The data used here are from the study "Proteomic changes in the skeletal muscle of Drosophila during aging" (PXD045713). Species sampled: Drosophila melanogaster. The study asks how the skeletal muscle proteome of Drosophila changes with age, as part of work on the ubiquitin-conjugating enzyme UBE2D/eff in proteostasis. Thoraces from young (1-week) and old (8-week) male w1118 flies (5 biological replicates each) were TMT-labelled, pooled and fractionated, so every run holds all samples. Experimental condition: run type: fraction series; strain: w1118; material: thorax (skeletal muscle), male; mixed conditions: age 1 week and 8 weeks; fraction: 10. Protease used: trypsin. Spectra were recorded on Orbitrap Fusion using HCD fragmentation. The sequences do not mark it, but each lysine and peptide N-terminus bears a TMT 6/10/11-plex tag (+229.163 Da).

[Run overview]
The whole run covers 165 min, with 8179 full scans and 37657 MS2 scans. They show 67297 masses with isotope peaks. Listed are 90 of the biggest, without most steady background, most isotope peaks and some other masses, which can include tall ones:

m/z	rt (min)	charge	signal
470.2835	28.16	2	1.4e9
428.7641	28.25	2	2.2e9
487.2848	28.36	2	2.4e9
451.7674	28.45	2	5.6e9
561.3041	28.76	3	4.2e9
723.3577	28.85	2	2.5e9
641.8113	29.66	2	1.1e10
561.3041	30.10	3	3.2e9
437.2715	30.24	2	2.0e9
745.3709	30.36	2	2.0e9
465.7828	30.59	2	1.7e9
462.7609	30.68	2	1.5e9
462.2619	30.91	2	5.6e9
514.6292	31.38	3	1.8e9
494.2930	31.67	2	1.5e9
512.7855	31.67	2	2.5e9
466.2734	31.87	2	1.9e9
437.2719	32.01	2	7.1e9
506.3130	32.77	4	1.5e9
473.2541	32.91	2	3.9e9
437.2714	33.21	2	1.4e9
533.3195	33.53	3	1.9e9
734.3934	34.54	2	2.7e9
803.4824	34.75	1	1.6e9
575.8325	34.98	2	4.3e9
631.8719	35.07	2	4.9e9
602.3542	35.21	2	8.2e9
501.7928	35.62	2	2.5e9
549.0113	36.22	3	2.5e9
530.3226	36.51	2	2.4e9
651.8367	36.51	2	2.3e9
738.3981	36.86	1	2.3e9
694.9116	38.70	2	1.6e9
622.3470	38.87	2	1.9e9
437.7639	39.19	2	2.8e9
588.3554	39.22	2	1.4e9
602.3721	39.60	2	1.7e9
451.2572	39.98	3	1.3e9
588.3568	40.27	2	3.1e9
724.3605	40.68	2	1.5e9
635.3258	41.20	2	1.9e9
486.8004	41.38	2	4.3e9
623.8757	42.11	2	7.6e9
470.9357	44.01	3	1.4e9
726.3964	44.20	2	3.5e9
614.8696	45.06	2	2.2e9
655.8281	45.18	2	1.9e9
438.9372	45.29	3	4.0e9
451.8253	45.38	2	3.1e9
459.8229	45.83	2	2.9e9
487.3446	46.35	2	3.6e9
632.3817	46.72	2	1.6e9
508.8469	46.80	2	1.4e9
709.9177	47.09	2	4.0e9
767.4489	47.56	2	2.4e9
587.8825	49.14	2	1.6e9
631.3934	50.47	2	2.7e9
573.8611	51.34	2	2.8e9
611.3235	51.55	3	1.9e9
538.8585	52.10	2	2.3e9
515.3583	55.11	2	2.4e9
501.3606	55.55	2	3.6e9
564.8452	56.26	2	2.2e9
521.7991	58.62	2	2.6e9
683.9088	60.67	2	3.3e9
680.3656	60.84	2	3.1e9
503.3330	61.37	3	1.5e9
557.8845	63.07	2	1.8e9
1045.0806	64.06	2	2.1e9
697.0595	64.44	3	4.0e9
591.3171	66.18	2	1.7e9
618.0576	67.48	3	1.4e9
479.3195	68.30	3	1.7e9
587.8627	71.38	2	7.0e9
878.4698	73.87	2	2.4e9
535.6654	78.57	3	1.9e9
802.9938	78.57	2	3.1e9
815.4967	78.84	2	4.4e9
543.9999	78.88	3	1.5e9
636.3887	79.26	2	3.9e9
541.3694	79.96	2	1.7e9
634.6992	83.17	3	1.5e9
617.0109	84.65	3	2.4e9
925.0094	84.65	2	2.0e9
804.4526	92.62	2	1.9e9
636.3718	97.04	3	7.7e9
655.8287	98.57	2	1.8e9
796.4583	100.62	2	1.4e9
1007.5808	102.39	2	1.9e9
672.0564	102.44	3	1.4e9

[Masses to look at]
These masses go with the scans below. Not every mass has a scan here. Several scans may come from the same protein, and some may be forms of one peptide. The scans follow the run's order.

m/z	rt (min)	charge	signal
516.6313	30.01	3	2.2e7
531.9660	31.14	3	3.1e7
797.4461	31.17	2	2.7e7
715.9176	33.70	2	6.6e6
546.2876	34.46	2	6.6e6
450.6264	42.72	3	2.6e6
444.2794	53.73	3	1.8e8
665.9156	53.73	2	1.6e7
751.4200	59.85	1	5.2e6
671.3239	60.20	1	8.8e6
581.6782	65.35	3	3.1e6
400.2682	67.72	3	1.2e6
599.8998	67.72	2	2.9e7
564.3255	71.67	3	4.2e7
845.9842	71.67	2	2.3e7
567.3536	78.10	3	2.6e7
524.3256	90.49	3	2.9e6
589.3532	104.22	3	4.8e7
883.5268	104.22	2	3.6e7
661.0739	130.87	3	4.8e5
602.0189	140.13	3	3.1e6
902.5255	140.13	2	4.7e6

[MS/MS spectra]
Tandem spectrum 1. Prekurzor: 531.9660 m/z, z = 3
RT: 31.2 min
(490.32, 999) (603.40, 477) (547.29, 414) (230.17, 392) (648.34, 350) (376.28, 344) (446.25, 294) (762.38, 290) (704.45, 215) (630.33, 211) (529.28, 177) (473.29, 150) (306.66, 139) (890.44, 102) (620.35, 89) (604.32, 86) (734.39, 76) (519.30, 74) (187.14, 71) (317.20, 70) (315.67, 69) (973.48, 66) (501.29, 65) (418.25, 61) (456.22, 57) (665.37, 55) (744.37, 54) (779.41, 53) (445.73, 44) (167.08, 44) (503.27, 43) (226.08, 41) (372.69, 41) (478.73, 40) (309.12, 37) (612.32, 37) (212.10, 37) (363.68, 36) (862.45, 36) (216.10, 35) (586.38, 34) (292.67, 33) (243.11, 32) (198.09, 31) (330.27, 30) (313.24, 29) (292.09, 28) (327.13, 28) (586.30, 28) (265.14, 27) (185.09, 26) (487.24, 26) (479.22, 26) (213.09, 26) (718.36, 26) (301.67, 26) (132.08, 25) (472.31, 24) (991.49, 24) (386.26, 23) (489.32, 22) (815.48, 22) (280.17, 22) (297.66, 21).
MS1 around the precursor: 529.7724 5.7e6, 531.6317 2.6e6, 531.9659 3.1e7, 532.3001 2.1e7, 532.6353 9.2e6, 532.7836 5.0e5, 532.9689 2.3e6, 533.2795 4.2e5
Assigned peaks:
mz,ion
198.09,int. TN-H2O
216.10,int. TN
230.17,tag ion
243.11,int. NQ
317.20,b1+
376.28,y1+
418.25,a2+
446.25,b2+
472.31,y2-H2O+
473.29,y2-NH3+
490.32,y2+
519.30,a3+
529.28,b3-H2O+
547.29,b3+
586.38,y3-NH3+
603.40,y3+
620.35,a4+
630.33,b4-H2O+
648.34,b4+
704.45,y4+
734.39,a5+
744.37,b5-H2O+
762.38,b5+
815.48,y5-NH3+
862.45,a6+
890.44,b6+
973.48,b7-H2O+
991.49,b7+
Ranked matches:
1) SETTNQTLNK (firm)

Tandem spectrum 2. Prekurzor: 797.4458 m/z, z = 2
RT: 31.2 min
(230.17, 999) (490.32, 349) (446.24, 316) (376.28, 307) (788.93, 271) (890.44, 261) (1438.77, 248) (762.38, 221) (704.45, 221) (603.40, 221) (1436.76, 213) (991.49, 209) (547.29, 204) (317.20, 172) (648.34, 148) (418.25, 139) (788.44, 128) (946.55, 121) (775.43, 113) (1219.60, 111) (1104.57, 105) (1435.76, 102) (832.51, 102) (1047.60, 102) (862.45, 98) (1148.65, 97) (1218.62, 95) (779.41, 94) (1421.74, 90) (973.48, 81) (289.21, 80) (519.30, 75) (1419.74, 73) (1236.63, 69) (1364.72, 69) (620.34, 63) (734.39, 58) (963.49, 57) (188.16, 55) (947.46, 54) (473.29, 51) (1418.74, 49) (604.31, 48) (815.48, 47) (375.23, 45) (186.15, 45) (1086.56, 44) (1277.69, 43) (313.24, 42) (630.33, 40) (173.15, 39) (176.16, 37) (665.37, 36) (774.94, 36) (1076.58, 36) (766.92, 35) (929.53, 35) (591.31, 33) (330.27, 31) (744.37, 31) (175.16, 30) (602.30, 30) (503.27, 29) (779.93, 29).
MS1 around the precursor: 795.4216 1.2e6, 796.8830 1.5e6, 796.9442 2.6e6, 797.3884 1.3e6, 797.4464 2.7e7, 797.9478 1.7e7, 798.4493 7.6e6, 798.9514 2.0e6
Same neutral mass as scan 1, at another charge and at about the same time. Shared peaks include scan 1's b4+, b5+, b6+, b7+, y1+, y2+, y3+ and y4+.
Assigned peaks:
mz,ion
230.17,tag ion
289.21,a1+
317.20,b1+
376.28,y1+
418.25,a2+
446.24,b2+
473.29,y2-NH3+
490.32,y2+
519.30,a3+
547.29,b3+
603.40,y3+
620.34,a4+
630.33,b4-H2O+
648.34,b4+
704.45,y4+
734.39,a5+
744.37,b5-H2O+
762.38,b5+
788.44,precursor-H2O++
788.93,precursor-NH3++
815.48,y5-NH3+
832.51,y5+
862.45,a6+
890.44,b6+
929.53,y6-NH3+
946.55,y6+
963.49,a7+
973.48,b7-H2O+
991.49,b7+
1047.60,y7+
1076.58,a8+
1086.56,b8-H2O+
1104.57,b8+
1148.65,y8+
1218.62,b9+
1277.69,y9+
Ranked matches:
1) SETTNQTLNK (firm)

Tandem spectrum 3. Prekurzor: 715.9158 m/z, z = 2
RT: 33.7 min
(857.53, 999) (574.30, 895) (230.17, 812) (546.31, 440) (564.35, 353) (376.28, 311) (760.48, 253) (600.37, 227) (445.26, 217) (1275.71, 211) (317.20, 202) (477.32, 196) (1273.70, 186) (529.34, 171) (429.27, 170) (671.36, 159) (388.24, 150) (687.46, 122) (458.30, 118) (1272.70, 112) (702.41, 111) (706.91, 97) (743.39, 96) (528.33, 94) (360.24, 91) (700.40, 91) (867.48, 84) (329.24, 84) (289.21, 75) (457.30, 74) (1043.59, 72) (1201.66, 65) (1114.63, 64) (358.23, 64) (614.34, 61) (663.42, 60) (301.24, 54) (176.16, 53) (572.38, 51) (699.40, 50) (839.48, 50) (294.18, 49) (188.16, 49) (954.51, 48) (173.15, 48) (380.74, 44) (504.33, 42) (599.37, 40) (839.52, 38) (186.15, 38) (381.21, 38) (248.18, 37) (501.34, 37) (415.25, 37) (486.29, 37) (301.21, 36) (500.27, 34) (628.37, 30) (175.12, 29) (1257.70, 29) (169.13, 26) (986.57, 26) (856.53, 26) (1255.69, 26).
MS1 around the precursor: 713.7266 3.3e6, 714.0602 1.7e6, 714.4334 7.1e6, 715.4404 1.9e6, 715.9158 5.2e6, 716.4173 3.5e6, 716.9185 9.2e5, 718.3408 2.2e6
Assigned peaks:
mz,ion
230.17,tag ion
289.21,a1+
294.18,int. PPV
317.20,b1+
360.24,a2+
376.28,y1+
380.74,y5++
381.21,int. PPVS
388.24,b2+
429.27,y6++
445.26,b3+
477.32,y2+
546.31,a4+
564.35,y3+
574.30,b4+
663.42,y4+
671.36,b5+
706.91,precursor-H2O++
760.48,y5+
839.48,a7+
839.52,y6-H2O+
857.53,y6+
867.48,b7+
954.51,b8+
986.57,y7+
1043.59,y8+
1114.63,y9+
Ranked matches:
1) SAGEPPVSTK (firm)
Probable second peptide in the scan: QGAQEPITK, charge 2, m/z 715.42; its peaks: b2+ 415.25, b3+ 486.29, b4+ 614.34, y4+ 687.46, b5+ 743.39

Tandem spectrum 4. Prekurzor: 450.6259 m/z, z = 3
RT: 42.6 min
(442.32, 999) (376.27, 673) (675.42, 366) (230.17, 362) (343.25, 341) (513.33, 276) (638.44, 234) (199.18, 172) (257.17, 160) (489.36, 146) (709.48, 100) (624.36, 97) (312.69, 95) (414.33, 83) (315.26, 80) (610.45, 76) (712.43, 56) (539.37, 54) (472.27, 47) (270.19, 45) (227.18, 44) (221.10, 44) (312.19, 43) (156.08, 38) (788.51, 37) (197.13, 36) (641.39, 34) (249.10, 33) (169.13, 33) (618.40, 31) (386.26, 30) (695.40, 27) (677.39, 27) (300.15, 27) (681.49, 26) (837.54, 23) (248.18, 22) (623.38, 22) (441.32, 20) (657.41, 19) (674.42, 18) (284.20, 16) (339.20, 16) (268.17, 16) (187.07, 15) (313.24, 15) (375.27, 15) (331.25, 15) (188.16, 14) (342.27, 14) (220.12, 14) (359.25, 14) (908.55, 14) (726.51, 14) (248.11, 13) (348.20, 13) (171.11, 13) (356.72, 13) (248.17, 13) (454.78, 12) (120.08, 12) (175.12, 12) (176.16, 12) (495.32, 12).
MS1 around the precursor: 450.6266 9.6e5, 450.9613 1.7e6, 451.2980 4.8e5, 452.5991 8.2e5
Assigned peaks:
mz,ion
169.13,int. VP-CO
171.11,int. VA
197.13,int. VP
230.17,tag ion
257.17,y2++
268.17,int. PVA
312.69,y3-NH3++
315.26,a1+
343.25,b1+
348.20,y4-NH3++
356.72,y4++
359.25,y1-NH3+
376.27,y1+
414.33,a2+
442.32,b2+
454.78,y6++
495.32,y2-H2O+
513.33,y2+
539.37,b3+
610.45,a4+
623.38,y3-H2O+
624.36,y3-NH3+
638.44,b4+
641.39,y3+
681.49,a5+
695.40,y4-NH3+
709.48,b5+
712.43,y4+
837.54,b6+
908.55,y6+
Ranked matches:
1) LVPVAQHK (firm)

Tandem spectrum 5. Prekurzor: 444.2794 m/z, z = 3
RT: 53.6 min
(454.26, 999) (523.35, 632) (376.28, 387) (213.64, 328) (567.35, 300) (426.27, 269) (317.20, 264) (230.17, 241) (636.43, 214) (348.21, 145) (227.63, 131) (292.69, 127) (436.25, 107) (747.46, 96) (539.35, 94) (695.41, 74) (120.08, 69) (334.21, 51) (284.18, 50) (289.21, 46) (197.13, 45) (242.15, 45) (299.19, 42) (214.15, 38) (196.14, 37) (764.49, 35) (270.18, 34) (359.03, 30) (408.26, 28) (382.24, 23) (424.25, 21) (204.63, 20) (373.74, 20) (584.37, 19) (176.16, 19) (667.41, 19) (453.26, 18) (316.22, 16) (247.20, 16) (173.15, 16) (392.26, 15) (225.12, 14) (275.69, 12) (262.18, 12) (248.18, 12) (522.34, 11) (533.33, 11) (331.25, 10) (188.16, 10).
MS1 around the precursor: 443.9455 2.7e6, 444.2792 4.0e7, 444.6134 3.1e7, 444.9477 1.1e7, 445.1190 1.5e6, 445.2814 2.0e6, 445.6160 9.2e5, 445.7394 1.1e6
Assigned peaks:
mz,ion
120.08,Imm-F
214.15,int. LQ-CO
227.63,b2++
230.17,tag ion
242.15,int. LQ
262.18,y2++
284.18,b3++
289.21,a1+
317.20,b1+
348.21,b4++
376.28,y1+
426.27,a2+
436.25,b2-H2O+
454.26,b2+
523.35,y2+
539.35,a3+
567.35,b3+
636.43,y3+
667.41,a4+
695.41,b4+
747.46,y4-NH3+
764.49,y4+
Ranked matches:
1) SHLQIFK (firm)

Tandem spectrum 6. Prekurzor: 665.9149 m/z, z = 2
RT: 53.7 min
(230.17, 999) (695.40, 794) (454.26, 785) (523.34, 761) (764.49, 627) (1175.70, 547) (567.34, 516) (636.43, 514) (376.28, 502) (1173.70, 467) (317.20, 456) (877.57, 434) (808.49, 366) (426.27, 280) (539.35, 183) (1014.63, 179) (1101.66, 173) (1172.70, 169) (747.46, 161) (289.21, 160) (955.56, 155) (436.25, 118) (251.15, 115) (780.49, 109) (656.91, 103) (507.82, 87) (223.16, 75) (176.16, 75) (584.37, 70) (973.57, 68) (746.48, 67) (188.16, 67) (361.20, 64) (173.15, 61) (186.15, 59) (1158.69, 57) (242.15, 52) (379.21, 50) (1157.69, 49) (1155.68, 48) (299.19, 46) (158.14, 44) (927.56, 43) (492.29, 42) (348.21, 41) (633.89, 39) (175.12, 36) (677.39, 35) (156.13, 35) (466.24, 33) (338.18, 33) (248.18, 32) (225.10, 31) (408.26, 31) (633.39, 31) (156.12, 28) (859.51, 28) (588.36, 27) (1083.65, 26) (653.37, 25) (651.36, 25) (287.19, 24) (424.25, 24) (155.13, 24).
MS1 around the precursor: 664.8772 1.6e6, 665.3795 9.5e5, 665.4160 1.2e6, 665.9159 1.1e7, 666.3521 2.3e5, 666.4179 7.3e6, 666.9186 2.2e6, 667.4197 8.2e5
The same neutral mass as scan 5, at another charge and at about the same time. The peaks in common include scan 5's b2+, b3+, b4+, b4++, y1+, y2+, y3+ and y4+.
Assigned peaks:
mz,ion
223.16,int. HL-CO
230.17,tag ion
242.15,int. LQ
251.15,int. HL
289.21,a1+
317.20,b1+
348.21,b4++
376.28,y1+
379.21,int. HLQ
426.27,a2+
436.25,b2-H2O+
454.26,b2+
492.29,int. HLQI
507.82,y6++
523.34,y2+
539.35,a3+
567.34,b3+
636.43,y3+
656.91,precursor-H2O++
677.39,b4-H2O+
695.40,b4+
746.48,y4-H2O+
747.46,y4-NH3+
764.49,y4+
780.49,a5+
808.49,b5+
877.57,y5+
927.56,a6+
955.56,b6+
1014.63,y6+
Ranked matches:
1) SHLQIFK (firm)

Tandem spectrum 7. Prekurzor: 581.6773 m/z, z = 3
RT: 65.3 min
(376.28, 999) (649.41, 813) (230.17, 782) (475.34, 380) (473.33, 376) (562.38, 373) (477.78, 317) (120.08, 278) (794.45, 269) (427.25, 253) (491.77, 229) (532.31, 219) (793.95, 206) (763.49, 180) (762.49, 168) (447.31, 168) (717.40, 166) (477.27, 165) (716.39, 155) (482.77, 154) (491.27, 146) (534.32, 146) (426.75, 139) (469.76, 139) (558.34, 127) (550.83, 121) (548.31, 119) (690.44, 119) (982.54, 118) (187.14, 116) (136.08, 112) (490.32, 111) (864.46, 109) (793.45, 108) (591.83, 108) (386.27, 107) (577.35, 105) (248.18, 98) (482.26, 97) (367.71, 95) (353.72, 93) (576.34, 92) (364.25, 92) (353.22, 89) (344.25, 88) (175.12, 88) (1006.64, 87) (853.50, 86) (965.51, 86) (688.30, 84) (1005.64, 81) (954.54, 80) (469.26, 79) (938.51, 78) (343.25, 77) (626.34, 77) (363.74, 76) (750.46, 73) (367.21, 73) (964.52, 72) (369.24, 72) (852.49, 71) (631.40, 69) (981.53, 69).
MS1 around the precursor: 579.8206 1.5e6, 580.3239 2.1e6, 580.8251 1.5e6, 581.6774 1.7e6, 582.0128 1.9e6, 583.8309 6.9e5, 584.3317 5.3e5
Assigned peaks:
mz,ion
120.08,Imm-F
136.08,Imm-Y
230.17,tag ion
367.21,b4++
376.28,y1+
386.27,b1+
475.34,y2+
482.26,b6-H2O++
491.27,b6++
532.31,b2-NH3+
562.38,y3+
631.40,y4-H2O+
649.41,y4+
716.39,b4-NH3+
762.49,y5+
981.53,b6+
Ranked matches:
1) RYPSFTLSSVK (firm)

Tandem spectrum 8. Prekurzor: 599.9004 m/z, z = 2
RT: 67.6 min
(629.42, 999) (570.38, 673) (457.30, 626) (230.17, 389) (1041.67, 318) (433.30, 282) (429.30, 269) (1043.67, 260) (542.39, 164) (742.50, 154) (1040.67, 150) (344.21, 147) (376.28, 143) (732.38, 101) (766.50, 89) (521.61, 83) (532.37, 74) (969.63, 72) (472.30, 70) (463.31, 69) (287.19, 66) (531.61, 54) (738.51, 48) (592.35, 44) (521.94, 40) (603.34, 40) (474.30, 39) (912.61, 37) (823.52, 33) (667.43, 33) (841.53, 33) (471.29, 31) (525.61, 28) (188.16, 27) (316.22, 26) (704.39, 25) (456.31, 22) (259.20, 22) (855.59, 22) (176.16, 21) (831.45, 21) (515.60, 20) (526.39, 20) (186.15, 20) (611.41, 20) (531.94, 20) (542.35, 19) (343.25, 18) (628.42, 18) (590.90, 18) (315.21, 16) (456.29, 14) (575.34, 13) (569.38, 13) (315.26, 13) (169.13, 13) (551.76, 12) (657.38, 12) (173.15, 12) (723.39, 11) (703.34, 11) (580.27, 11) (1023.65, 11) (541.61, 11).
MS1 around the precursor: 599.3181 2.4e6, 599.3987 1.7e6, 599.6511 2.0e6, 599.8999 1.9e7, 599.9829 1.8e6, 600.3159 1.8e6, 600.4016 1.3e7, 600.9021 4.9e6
Assigned peaks:
mz,ion
230.17,tag ion
259.20,a1+
287.19,b1+
315.21,y4++
316.22,a2+
344.21,b2+
376.28,y1+
429.30,a3+
433.30,y2+
457.30,b3+
532.37,y3+
542.39,a4+
570.38,b4+
590.90,precursor-H2O++
611.41,y4-H2O+
629.42,y4+
667.43,b5+
738.51,a6+
742.50,y5+
766.50,b6+
823.52,b7+
855.59,y6+
912.61,y7+
Ranked matches:
1) GGLLPVGK (firm)
Probable second peptide in the scan: IEMEVQNMESK, charge 3, m/z 599.32; its peaks: y2+ 463.31, b2+ 472.30, y3+ 592.35, b3+ 603.34, y4+ 723.39, b4+ 732.38, b5+ 831.45

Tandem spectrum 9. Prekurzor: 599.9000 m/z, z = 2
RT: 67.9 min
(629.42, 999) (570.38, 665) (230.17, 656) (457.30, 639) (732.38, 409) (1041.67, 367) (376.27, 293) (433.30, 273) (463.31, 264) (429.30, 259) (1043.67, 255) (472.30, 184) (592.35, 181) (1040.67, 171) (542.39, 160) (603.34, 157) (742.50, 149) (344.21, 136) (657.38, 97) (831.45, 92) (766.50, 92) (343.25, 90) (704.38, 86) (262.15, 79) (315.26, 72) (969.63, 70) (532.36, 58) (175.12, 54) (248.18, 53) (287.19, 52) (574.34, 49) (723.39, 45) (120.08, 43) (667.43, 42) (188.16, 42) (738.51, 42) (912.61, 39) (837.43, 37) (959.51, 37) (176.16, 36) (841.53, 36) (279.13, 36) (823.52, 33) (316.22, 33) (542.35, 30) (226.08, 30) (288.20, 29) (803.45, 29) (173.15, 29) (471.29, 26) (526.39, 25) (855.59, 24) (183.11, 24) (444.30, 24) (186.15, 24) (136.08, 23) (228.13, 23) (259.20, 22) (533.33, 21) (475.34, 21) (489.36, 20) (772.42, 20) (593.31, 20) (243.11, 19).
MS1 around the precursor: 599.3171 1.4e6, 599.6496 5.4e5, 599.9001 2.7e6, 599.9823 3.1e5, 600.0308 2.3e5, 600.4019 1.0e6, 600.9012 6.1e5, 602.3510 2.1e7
The same precursor as scan 8 and at about the same time. Shared peaks include scan 8's b7+, y1+, y2+, y3+, y4+, y5+, y6+ and y7+.
Assigned peaks:
mz,ion
230.17,tag ion
259.20,a1+
287.19,b1+
316.22,a2+
344.21,b2+
376.27,y1+
429.30,a3+
433.30,y2+
457.30,b3+
532.36,y3+
542.39,a4+
570.38,b4+
629.42,y4+
667.43,b5+
738.51,a6+
742.50,y5+
766.50,b6+
823.52,b7+
855.59,y6+
912.61,y7+
Ranked matches:
1) GGLLPVGK (firm)
Probable second peptide in the scan: IEMEVQNMESK, charge 3, m/z 599.32; its peaks: y2+ 463.31, b2+ 472.30, y3+ 592.35, b3+ 603.34, y4+ 723.39, b4+ 732.38, b5+ 831.45, y5+ 837.43, b6+ 959.51

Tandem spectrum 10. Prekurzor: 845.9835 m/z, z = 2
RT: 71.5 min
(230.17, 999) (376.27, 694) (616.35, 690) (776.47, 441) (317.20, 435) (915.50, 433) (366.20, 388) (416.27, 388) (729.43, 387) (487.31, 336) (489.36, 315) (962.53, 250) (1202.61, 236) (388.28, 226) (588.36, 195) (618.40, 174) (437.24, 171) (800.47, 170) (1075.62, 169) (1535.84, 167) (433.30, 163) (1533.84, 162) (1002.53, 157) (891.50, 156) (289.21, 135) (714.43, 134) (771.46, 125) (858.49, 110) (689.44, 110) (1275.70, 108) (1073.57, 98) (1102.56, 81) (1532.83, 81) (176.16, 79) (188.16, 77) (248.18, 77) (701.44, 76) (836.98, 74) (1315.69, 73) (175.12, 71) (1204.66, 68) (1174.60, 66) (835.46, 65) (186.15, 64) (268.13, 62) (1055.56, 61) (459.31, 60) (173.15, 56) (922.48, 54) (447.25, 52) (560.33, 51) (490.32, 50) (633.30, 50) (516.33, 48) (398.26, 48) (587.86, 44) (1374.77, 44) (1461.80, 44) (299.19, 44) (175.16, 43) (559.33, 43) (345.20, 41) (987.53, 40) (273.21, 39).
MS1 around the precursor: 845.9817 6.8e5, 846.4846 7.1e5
Assigned peaks:
mz,ion
230.17,tag ion
289.21,a1+
317.20,b1+
376.27,y1+
388.28,a2+
398.26,b2-H2O+
416.27,b2+
459.31,a3+
487.31,b3+
489.36,y2+
588.36,a4+
616.35,b4+
618.40,y3+
689.44,y4+
701.44,a5+
729.43,b5+
776.47,y5+
800.47,b6+
836.98,precursor-H2O++
891.50,y6+
915.50,b7+
962.53,y7+
1002.53,b8+
1055.56,b9-H2O+
1073.57,b9+
1075.62,y8+
1202.61,b10+
1204.66,y9+
1275.70,y10+
1315.69,b11+
1374.77,y11+
Ranked matches:
1) SVAELADSAEIK (firm)

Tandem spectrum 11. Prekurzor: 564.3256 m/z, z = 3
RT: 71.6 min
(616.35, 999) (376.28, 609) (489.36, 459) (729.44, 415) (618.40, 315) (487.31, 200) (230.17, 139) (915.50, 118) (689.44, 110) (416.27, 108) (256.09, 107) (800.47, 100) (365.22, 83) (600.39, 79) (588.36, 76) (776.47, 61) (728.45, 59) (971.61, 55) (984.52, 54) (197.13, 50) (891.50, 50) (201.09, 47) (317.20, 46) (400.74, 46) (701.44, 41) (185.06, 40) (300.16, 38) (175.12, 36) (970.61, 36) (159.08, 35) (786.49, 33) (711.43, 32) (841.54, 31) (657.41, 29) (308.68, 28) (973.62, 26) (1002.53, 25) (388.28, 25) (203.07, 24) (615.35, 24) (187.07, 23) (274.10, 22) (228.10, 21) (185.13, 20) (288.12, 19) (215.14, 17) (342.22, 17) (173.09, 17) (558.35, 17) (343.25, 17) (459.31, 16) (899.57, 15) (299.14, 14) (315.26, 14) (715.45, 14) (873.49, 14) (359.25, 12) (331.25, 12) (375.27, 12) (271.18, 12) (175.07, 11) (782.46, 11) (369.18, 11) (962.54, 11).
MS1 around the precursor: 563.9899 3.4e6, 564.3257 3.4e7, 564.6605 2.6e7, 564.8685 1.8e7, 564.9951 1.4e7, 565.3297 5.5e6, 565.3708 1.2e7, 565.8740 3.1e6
The same neutral mass as scan 10, in a different charge state and at about the same time. Shared peaks include scan 10's b8+, y1+, y2+, y3+, y4+, y5+, y6+ and y7+.
Assigned peaks:
mz,ion
159.08,int. SA
173.09,int. AE-CO
175.07,int. DS-CO
185.06,int. DS-H2O
185.13,int. LA
187.07,int. AD
201.09,int. AE
203.07,int. DS
230.17,tag ion
256.09,int. ADS-H2O
274.10,int. ADS
288.12,int. SAE
300.16,int. VAE
317.20,b1+
359.25,y1-NH3+
376.28,y1+
388.28,a2+
416.27,b2+
459.31,a3+
487.31,b3+
489.36,y2+
588.36,a4+
600.39,y3-H2O+
616.35,b4+
618.40,y3+
689.44,y4+
701.44,a5+
711.43,b5-H2O+
729.44,b5+
776.47,y5+
782.46,b6-H2O+
800.47,b6+
873.49,y6-H2O+
891.50,y6+
915.50,b7+
962.54,y7+
984.52,b8-H2O+
1002.53,b8+
Ranked matches:
1) SVAELADSAEIK (firm)
Probable second peptide in the scan: LASGVALLR, charge 2, m/z 564.87; its peaks: y1+ 175.12, b4+ 558.35, b5+ 657.41, y7+ 715.45, b6+ 728.45, y8+ 786.49, b7+ 841.54

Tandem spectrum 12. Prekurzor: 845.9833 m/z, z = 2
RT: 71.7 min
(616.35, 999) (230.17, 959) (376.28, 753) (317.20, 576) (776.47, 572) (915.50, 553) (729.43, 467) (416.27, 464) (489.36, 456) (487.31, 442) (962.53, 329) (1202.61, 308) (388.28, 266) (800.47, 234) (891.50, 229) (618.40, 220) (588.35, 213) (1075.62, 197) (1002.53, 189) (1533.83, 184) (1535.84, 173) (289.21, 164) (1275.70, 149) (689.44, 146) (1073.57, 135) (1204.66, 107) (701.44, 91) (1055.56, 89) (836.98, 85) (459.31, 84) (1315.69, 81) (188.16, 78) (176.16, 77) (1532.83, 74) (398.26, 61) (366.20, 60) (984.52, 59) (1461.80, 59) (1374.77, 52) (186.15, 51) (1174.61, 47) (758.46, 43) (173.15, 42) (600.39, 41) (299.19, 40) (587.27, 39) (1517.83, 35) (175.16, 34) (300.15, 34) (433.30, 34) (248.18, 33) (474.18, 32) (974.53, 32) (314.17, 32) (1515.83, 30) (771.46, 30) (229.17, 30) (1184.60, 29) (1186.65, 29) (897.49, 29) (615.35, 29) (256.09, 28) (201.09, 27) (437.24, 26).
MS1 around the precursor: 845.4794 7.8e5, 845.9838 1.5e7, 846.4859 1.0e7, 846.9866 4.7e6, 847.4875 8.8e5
The same precursor as scan 10 and at about the same time. The peaks in common include scan 10's y4+, y5+, y6+, y7+, y8+, y9+, y10+ and y11+.
Assigned peaks:
mz,ion
201.09,int. AE
230.17,tag ion
289.21,a1+
300.15,int. VAE
314.17,int. AEL
317.20,b1+
376.28,y1+
388.28,a2+
398.26,b2-H2O+
416.27,b2+
459.31,a3+
487.31,b3+
489.36,y2+
588.35,a4+
600.39,y3-H2O+
616.35,b4+
618.40,y3+
689.44,y4+
701.44,a5+
729.43,b5+
758.46,y5-H2O+
776.47,y5+
800.47,b6+
836.98,precursor-H2O++
891.50,y6+
897.49,b7-H2O+
915.50,b7+
962.53,y7+
974.53,a8+
984.52,b8-H2O+
1002.53,b8+
1055.56,b9-H2O+
1073.57,b9+
1075.62,y8+
1174.61,a10+
1184.60,b10-H2O+
1186.65,y9-H2O+
1202.61,b10+
1204.66,y9+
1275.70,y10+
1315.69,b11+
1374.77,y11+
Ranked matches:
1) SVAELADSAEIK (firm)

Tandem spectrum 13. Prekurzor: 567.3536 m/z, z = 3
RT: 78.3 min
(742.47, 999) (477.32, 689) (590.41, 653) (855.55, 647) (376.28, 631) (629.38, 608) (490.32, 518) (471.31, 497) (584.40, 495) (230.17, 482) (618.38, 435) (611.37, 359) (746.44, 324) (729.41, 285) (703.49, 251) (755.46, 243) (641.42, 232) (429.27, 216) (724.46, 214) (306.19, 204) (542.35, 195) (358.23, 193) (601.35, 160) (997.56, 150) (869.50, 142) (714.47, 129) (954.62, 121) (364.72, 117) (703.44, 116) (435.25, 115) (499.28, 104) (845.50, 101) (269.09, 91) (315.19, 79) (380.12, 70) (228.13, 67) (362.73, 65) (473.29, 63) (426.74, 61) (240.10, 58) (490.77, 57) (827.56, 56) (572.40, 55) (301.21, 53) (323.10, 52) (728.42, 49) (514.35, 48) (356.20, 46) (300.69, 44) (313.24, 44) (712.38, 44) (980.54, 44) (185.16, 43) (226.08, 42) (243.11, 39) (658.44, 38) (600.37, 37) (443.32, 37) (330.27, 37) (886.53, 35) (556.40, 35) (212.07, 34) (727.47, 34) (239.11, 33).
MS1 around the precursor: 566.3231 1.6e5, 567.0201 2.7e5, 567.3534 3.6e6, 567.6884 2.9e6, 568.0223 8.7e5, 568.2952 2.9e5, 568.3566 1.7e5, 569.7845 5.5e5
Assigned peaks:
mz,ion
230.17,tag ion
358.23,b1+
376.28,y1+
443.32,a2+
471.31,b2+
477.32,y2+
556.40,a3+
572.40,y3-H2O+
584.40,b3+
590.41,y3+
641.42,b4+
703.49,y4+
727.47,a5+
755.46,b5+
869.50,b6+
980.54,b7-NH3+
997.56,b7+
Ranked matches:
1) QLLGNNQLLTK (firm)
Probable second peptide in the scan: AQISLLVQQNK, charge 3, m/z 567.35; its peaks: b2+ 429.27, y2+ 490.32, b3+ 542.35, y3+ 618.38, b4+ 629.38, b5+ 742.47, y4+ 746.44, y5+ 845.50, b6+ 855.55, b7+ 954.62

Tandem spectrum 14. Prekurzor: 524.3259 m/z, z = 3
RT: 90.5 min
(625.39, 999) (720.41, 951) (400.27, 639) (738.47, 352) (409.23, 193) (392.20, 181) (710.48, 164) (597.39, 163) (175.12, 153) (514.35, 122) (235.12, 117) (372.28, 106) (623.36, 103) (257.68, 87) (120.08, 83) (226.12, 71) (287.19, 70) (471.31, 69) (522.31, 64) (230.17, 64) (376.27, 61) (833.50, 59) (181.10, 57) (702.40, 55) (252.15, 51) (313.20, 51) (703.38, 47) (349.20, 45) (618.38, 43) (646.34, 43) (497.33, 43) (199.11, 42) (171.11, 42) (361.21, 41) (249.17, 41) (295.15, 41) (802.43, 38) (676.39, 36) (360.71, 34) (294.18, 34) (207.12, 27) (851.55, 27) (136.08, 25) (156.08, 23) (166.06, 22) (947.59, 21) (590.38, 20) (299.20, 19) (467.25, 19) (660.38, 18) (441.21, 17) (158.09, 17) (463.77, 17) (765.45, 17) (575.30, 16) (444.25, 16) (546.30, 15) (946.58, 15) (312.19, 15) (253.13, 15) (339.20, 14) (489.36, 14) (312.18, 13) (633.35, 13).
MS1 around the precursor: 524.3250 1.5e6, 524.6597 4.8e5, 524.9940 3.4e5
Assigned peaks:
mz,ion
158.09,y1-NH3+
171.11,int. PT-CO
175.12,y1+
181.10,int. PT-H2O
199.11,int. PT
207.12,int. PH-CO
226.12,int. PQ
230.17,tag ion
235.12,int. PH
287.19,b1+
294.18,int. IPT-H2O
295.15,y2-NH3+
312.18,y2+
312.19,int. IPT
339.20,int. LPQ
360.71,y6++
372.28,a2+
392.20,y3-NH3+
400.27,b2+
409.23,y3+
497.33,b3+
522.31,y4+
546.30,int. PTLPH
597.39,a4+
623.36,y5+
625.39,b4+
702.40,y6-H2O+
703.38,y6-NH3+
710.48,a5+
720.41,y6+
738.47,b5+
833.50,y7+
851.55,b6+
946.58,y8+
Ranked matches:
1) GLPQIIPTLPHR (firm)

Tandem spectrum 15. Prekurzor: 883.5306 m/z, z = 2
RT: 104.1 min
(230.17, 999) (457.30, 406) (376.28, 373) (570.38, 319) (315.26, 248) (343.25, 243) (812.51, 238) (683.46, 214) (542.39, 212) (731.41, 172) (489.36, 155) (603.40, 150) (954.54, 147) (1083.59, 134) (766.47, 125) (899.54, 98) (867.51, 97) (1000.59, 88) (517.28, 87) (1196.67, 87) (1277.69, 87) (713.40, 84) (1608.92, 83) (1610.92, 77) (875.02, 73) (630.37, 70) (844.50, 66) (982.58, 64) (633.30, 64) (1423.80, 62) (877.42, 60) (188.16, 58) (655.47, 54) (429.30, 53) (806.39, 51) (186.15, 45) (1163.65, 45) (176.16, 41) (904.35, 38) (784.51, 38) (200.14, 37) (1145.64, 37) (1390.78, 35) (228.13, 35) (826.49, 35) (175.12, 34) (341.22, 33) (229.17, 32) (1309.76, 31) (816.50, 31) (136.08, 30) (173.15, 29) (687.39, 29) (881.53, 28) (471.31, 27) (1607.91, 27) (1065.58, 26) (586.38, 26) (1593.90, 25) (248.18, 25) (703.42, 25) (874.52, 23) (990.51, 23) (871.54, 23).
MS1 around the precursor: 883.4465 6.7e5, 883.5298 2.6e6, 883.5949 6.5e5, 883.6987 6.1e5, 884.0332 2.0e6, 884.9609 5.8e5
Assigned peaks:
mz,ion
136.08,Imm-Y
200.14,int. NL-CO
228.13,int. NL
230.17,tag ion
315.26,a1+
341.22,int. NLL
343.25,b1+
376.28,y1+
429.30,a2+
457.30,b2+
489.36,y2+
542.39,a3+
570.38,b3+
586.38,y3-NH3+
603.40,y3+
655.47,a4+
683.46,b4+
766.47,y4+
784.51,a5+
812.51,b5+
867.51,y5+
871.54,a6+
874.52,precursor-H2O++
875.02,precursor-NH3++
881.53,b6-H2O+
899.54,b6+
954.54,y6+
982.58,b7-H2O+
1000.59,b7+
1065.58,y7-H2O+
1083.59,y7+
1145.64,b8-H2O+
1163.65,b8+
1196.67,y8+
1277.69,b9+
1309.76,y9+
1390.78,b10+
1423.80,y10+
Ranked matches:
1) INLLESTYNLK (firm)

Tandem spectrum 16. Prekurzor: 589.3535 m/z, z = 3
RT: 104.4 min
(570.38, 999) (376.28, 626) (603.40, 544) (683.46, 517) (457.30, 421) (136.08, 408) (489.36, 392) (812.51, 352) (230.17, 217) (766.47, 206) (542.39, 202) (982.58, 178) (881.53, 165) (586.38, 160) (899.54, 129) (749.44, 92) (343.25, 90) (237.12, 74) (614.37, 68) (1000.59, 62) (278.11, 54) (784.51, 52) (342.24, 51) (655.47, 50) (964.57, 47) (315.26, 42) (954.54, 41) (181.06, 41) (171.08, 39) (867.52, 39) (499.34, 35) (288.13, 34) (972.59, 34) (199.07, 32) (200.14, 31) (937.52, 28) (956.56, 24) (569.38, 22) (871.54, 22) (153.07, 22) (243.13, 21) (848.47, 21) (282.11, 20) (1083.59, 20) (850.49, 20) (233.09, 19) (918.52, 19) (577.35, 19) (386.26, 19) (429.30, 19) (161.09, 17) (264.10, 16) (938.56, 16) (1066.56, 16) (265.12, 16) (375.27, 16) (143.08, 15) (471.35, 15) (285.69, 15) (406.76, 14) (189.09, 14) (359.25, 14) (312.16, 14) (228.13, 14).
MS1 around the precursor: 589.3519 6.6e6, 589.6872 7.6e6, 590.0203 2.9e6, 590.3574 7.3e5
Same neutral mass as scan 15, in a different charge state and at about the same time. The peaks in common include scan 15's b7+, y1+, y2+, y3+, y4+, y5+, y6+ and y7+.
Assigned peaks:
mz,ion
136.08,Imm-Y
161.09,int. ST-CO
171.08,int. ST-H2O
189.09,int. ST
200.14,int. NL-CO
228.13,int. NL
230.17,tag ion
237.12,int. TY-CO
243.13,int. LE
265.12,int. TY
278.11,int. YN
315.26,a1+
343.25,b1+
359.25,y1-NH3+
376.28,y1+
429.30,a2+
457.30,b2+
471.35,y2-H2O+
489.36,y2+
542.39,a3+
570.38,b3+
586.38,y3-NH3+
603.40,y3+
655.47,a4+
683.46,b4+
749.44,y4-NH3+
766.47,y4+
784.51,a5+
812.51,b5+
850.49,y5-NH3+
867.52,y5+
871.54,a6+
881.53,b6-H2O+
899.54,b6+
937.52,y6-NH3+
954.54,y6+
972.59,a7+
982.58,b7-H2O+
1000.59,b7+
1066.56,y7-NH3+
1083.59,y7+
Ranked matches:
1) INLLESTYNLK (firm)

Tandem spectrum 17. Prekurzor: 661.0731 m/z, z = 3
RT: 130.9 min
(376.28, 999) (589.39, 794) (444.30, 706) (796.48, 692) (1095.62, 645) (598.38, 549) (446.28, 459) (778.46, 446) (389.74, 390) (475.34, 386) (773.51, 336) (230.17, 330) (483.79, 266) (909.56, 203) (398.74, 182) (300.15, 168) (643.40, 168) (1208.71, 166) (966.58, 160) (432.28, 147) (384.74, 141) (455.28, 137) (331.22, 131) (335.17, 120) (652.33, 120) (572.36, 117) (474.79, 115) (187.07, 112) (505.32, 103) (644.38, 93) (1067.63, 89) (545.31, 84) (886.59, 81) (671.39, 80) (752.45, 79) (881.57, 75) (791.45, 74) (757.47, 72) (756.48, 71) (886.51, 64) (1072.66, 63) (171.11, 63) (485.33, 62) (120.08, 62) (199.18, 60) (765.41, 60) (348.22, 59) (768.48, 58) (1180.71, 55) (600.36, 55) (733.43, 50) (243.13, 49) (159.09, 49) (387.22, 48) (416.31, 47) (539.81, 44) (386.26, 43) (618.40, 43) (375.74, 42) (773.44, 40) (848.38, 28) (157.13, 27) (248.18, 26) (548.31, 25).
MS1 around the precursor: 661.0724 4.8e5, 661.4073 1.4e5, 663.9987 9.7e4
Assigned peaks:
mz,ion
171.11,int. IG
187.07,int. GE
230.17,tag ion
243.13,int. EL
300.15,int. IGE
331.22,b1+
376.28,y1+
416.31,a2+
444.30,b2+
475.34,y2+
572.36,y3-NH3+
589.39,y3+
598.38,b4+
643.40,y4-NH3+
756.48,y5-NH3+
768.48,a6+
773.51,y5+
778.46,b6-H2O+
796.48,b6+
881.57,a7+
886.59,y6+
909.56,b7+
966.58,b8+
1067.63,a9+
1072.66,y8+
1095.62,b9+
1180.71,a10+
1208.71,b10+
Ranked matches:
1) TLPGPTIGELIANVK (firm)

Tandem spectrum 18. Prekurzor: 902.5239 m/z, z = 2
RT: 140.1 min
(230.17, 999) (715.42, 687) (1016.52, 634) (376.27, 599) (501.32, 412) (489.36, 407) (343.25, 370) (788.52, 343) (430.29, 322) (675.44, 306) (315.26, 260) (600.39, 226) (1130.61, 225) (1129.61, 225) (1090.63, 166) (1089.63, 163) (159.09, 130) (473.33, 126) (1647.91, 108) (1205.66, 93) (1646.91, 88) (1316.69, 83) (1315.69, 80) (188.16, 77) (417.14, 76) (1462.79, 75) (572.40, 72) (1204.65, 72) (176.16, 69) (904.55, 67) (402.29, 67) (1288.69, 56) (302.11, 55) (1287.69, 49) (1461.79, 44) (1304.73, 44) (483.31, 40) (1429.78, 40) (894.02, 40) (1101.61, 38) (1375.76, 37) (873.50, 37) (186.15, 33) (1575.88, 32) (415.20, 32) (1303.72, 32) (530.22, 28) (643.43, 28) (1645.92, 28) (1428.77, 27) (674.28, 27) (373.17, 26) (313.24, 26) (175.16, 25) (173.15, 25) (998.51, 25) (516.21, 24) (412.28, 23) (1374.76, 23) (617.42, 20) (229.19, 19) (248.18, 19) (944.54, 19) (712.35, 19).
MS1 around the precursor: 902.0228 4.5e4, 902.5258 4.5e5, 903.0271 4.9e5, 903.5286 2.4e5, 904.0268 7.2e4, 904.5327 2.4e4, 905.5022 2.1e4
Assigned peaks:
mz,ion
159.09,Imm-W
230.17,tag ion
302.11,int. DW
315.26,a1+
343.25,b1+
373.17,int. SAVD
376.27,y1+
402.29,a2+
412.28,b2-H2O+
415.20,int. WDL
417.14,int. DWD
430.29,b2+
473.33,a3+
483.31,b3-H2O+
489.36,y2+
501.32,b3+
516.21,int. VDWD
530.22,int. DWDL
572.40,a4+
600.39,b4+
675.44,y3+
715.42,b5+
788.52,y4+
998.51,b7-H2O+
1016.52,b7+
1089.63,y6+
1090.63,y6+ iso1
1101.61,a8+
1129.61,b8+
1130.61,b8+ iso1
1204.65,y7+
1205.66,y7+ iso1
1287.69,a9+
1288.69,a9+ iso1
1303.72,y8+
1304.73,y8+ iso1
1315.69,b9+
1316.69,b9+ iso1
1374.76,y9+
1375.76,y9+ iso1
1428.77,b10+
1429.78,b10+ iso1
1461.79,y10+
1462.79,y10+ iso1
Ranked matches:
1) LSAVDWDLWLK (firm)

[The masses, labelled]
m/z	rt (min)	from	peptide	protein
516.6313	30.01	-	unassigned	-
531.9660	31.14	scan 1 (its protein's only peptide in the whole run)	SETTNQTLNK	TIP41-like protein (Q9W5W6) (rests on one peptide)
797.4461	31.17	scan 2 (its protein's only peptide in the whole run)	SETTNQTLNK	TIP41-like protein (Q9W5W6) (rests on one peptide)
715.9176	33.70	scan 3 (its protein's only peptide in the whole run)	SAGEPPVSTK	DmTOM1 (rests on one peptide)
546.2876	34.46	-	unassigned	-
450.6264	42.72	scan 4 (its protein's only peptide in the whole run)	LVPVAQHK	Uncharacterized protein, isoform B (E1JJN4) (rests on one peptide)
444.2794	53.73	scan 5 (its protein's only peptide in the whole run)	SHLQIFK	Mal-A1 (rests on one peptide)
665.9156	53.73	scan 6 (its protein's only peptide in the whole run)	SHLQIFK	Mal-A1 (rests on one peptide)
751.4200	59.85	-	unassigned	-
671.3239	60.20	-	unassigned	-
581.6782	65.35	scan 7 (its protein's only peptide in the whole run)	RYPSFTLSSVK	Nicalin (Q8MZ34) (rests on one peptide)
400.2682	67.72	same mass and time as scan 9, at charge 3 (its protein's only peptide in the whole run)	GGLLPVGK	Gld (rests on one peptide)
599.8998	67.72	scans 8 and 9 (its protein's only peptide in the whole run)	GGLLPVGK	Gld (rests on one peptide)
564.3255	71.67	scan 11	SVAELADSAEIK	Leukotriene A(4) hydrolase (Q9VJ39)
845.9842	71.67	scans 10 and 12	SVAELADSAEIK	Leukotriene A(4) hydrolase (Q9VJ39)
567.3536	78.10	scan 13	QLLGNNQLLTK	Cyp4s3
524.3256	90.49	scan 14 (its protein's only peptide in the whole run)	GLPQIIPTLPHR	LD39455p (Q9VAR0) (rests on one peptide)
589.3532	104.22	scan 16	INLLESTYNLK	Leukotriene A(4) hydrolase (Q9VJ39)
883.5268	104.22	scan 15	INLLESTYNLK	Leukotriene A(4) hydrolase (Q9VJ39)
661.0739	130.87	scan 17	TLPGPTIGELIANVK	Cyp4s3
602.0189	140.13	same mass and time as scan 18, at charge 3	LSAVDWDLWLK	Leukotriene A(4) hydrolase (Q9VJ39)
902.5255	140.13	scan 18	LSAVDWDLWLK	Leukotriene A(4) hydrolase (Q9VJ39)

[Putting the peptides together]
- Scans 10, 11, 12, 15, 16 and 18: 3 peptides of Leukotriene A(4) hydrolase (pepCG10602, Q9VJ39). These scans cover residues 511-521, 551-562 and 591-601 of its 684 residues.
- Scans 13 and 17: 2 peptides of Probable cytochrome P450 4s3 (Cyp4s3, Q9VXY0). These scans cover residues 34-48 and 87-97 of its 495 residues.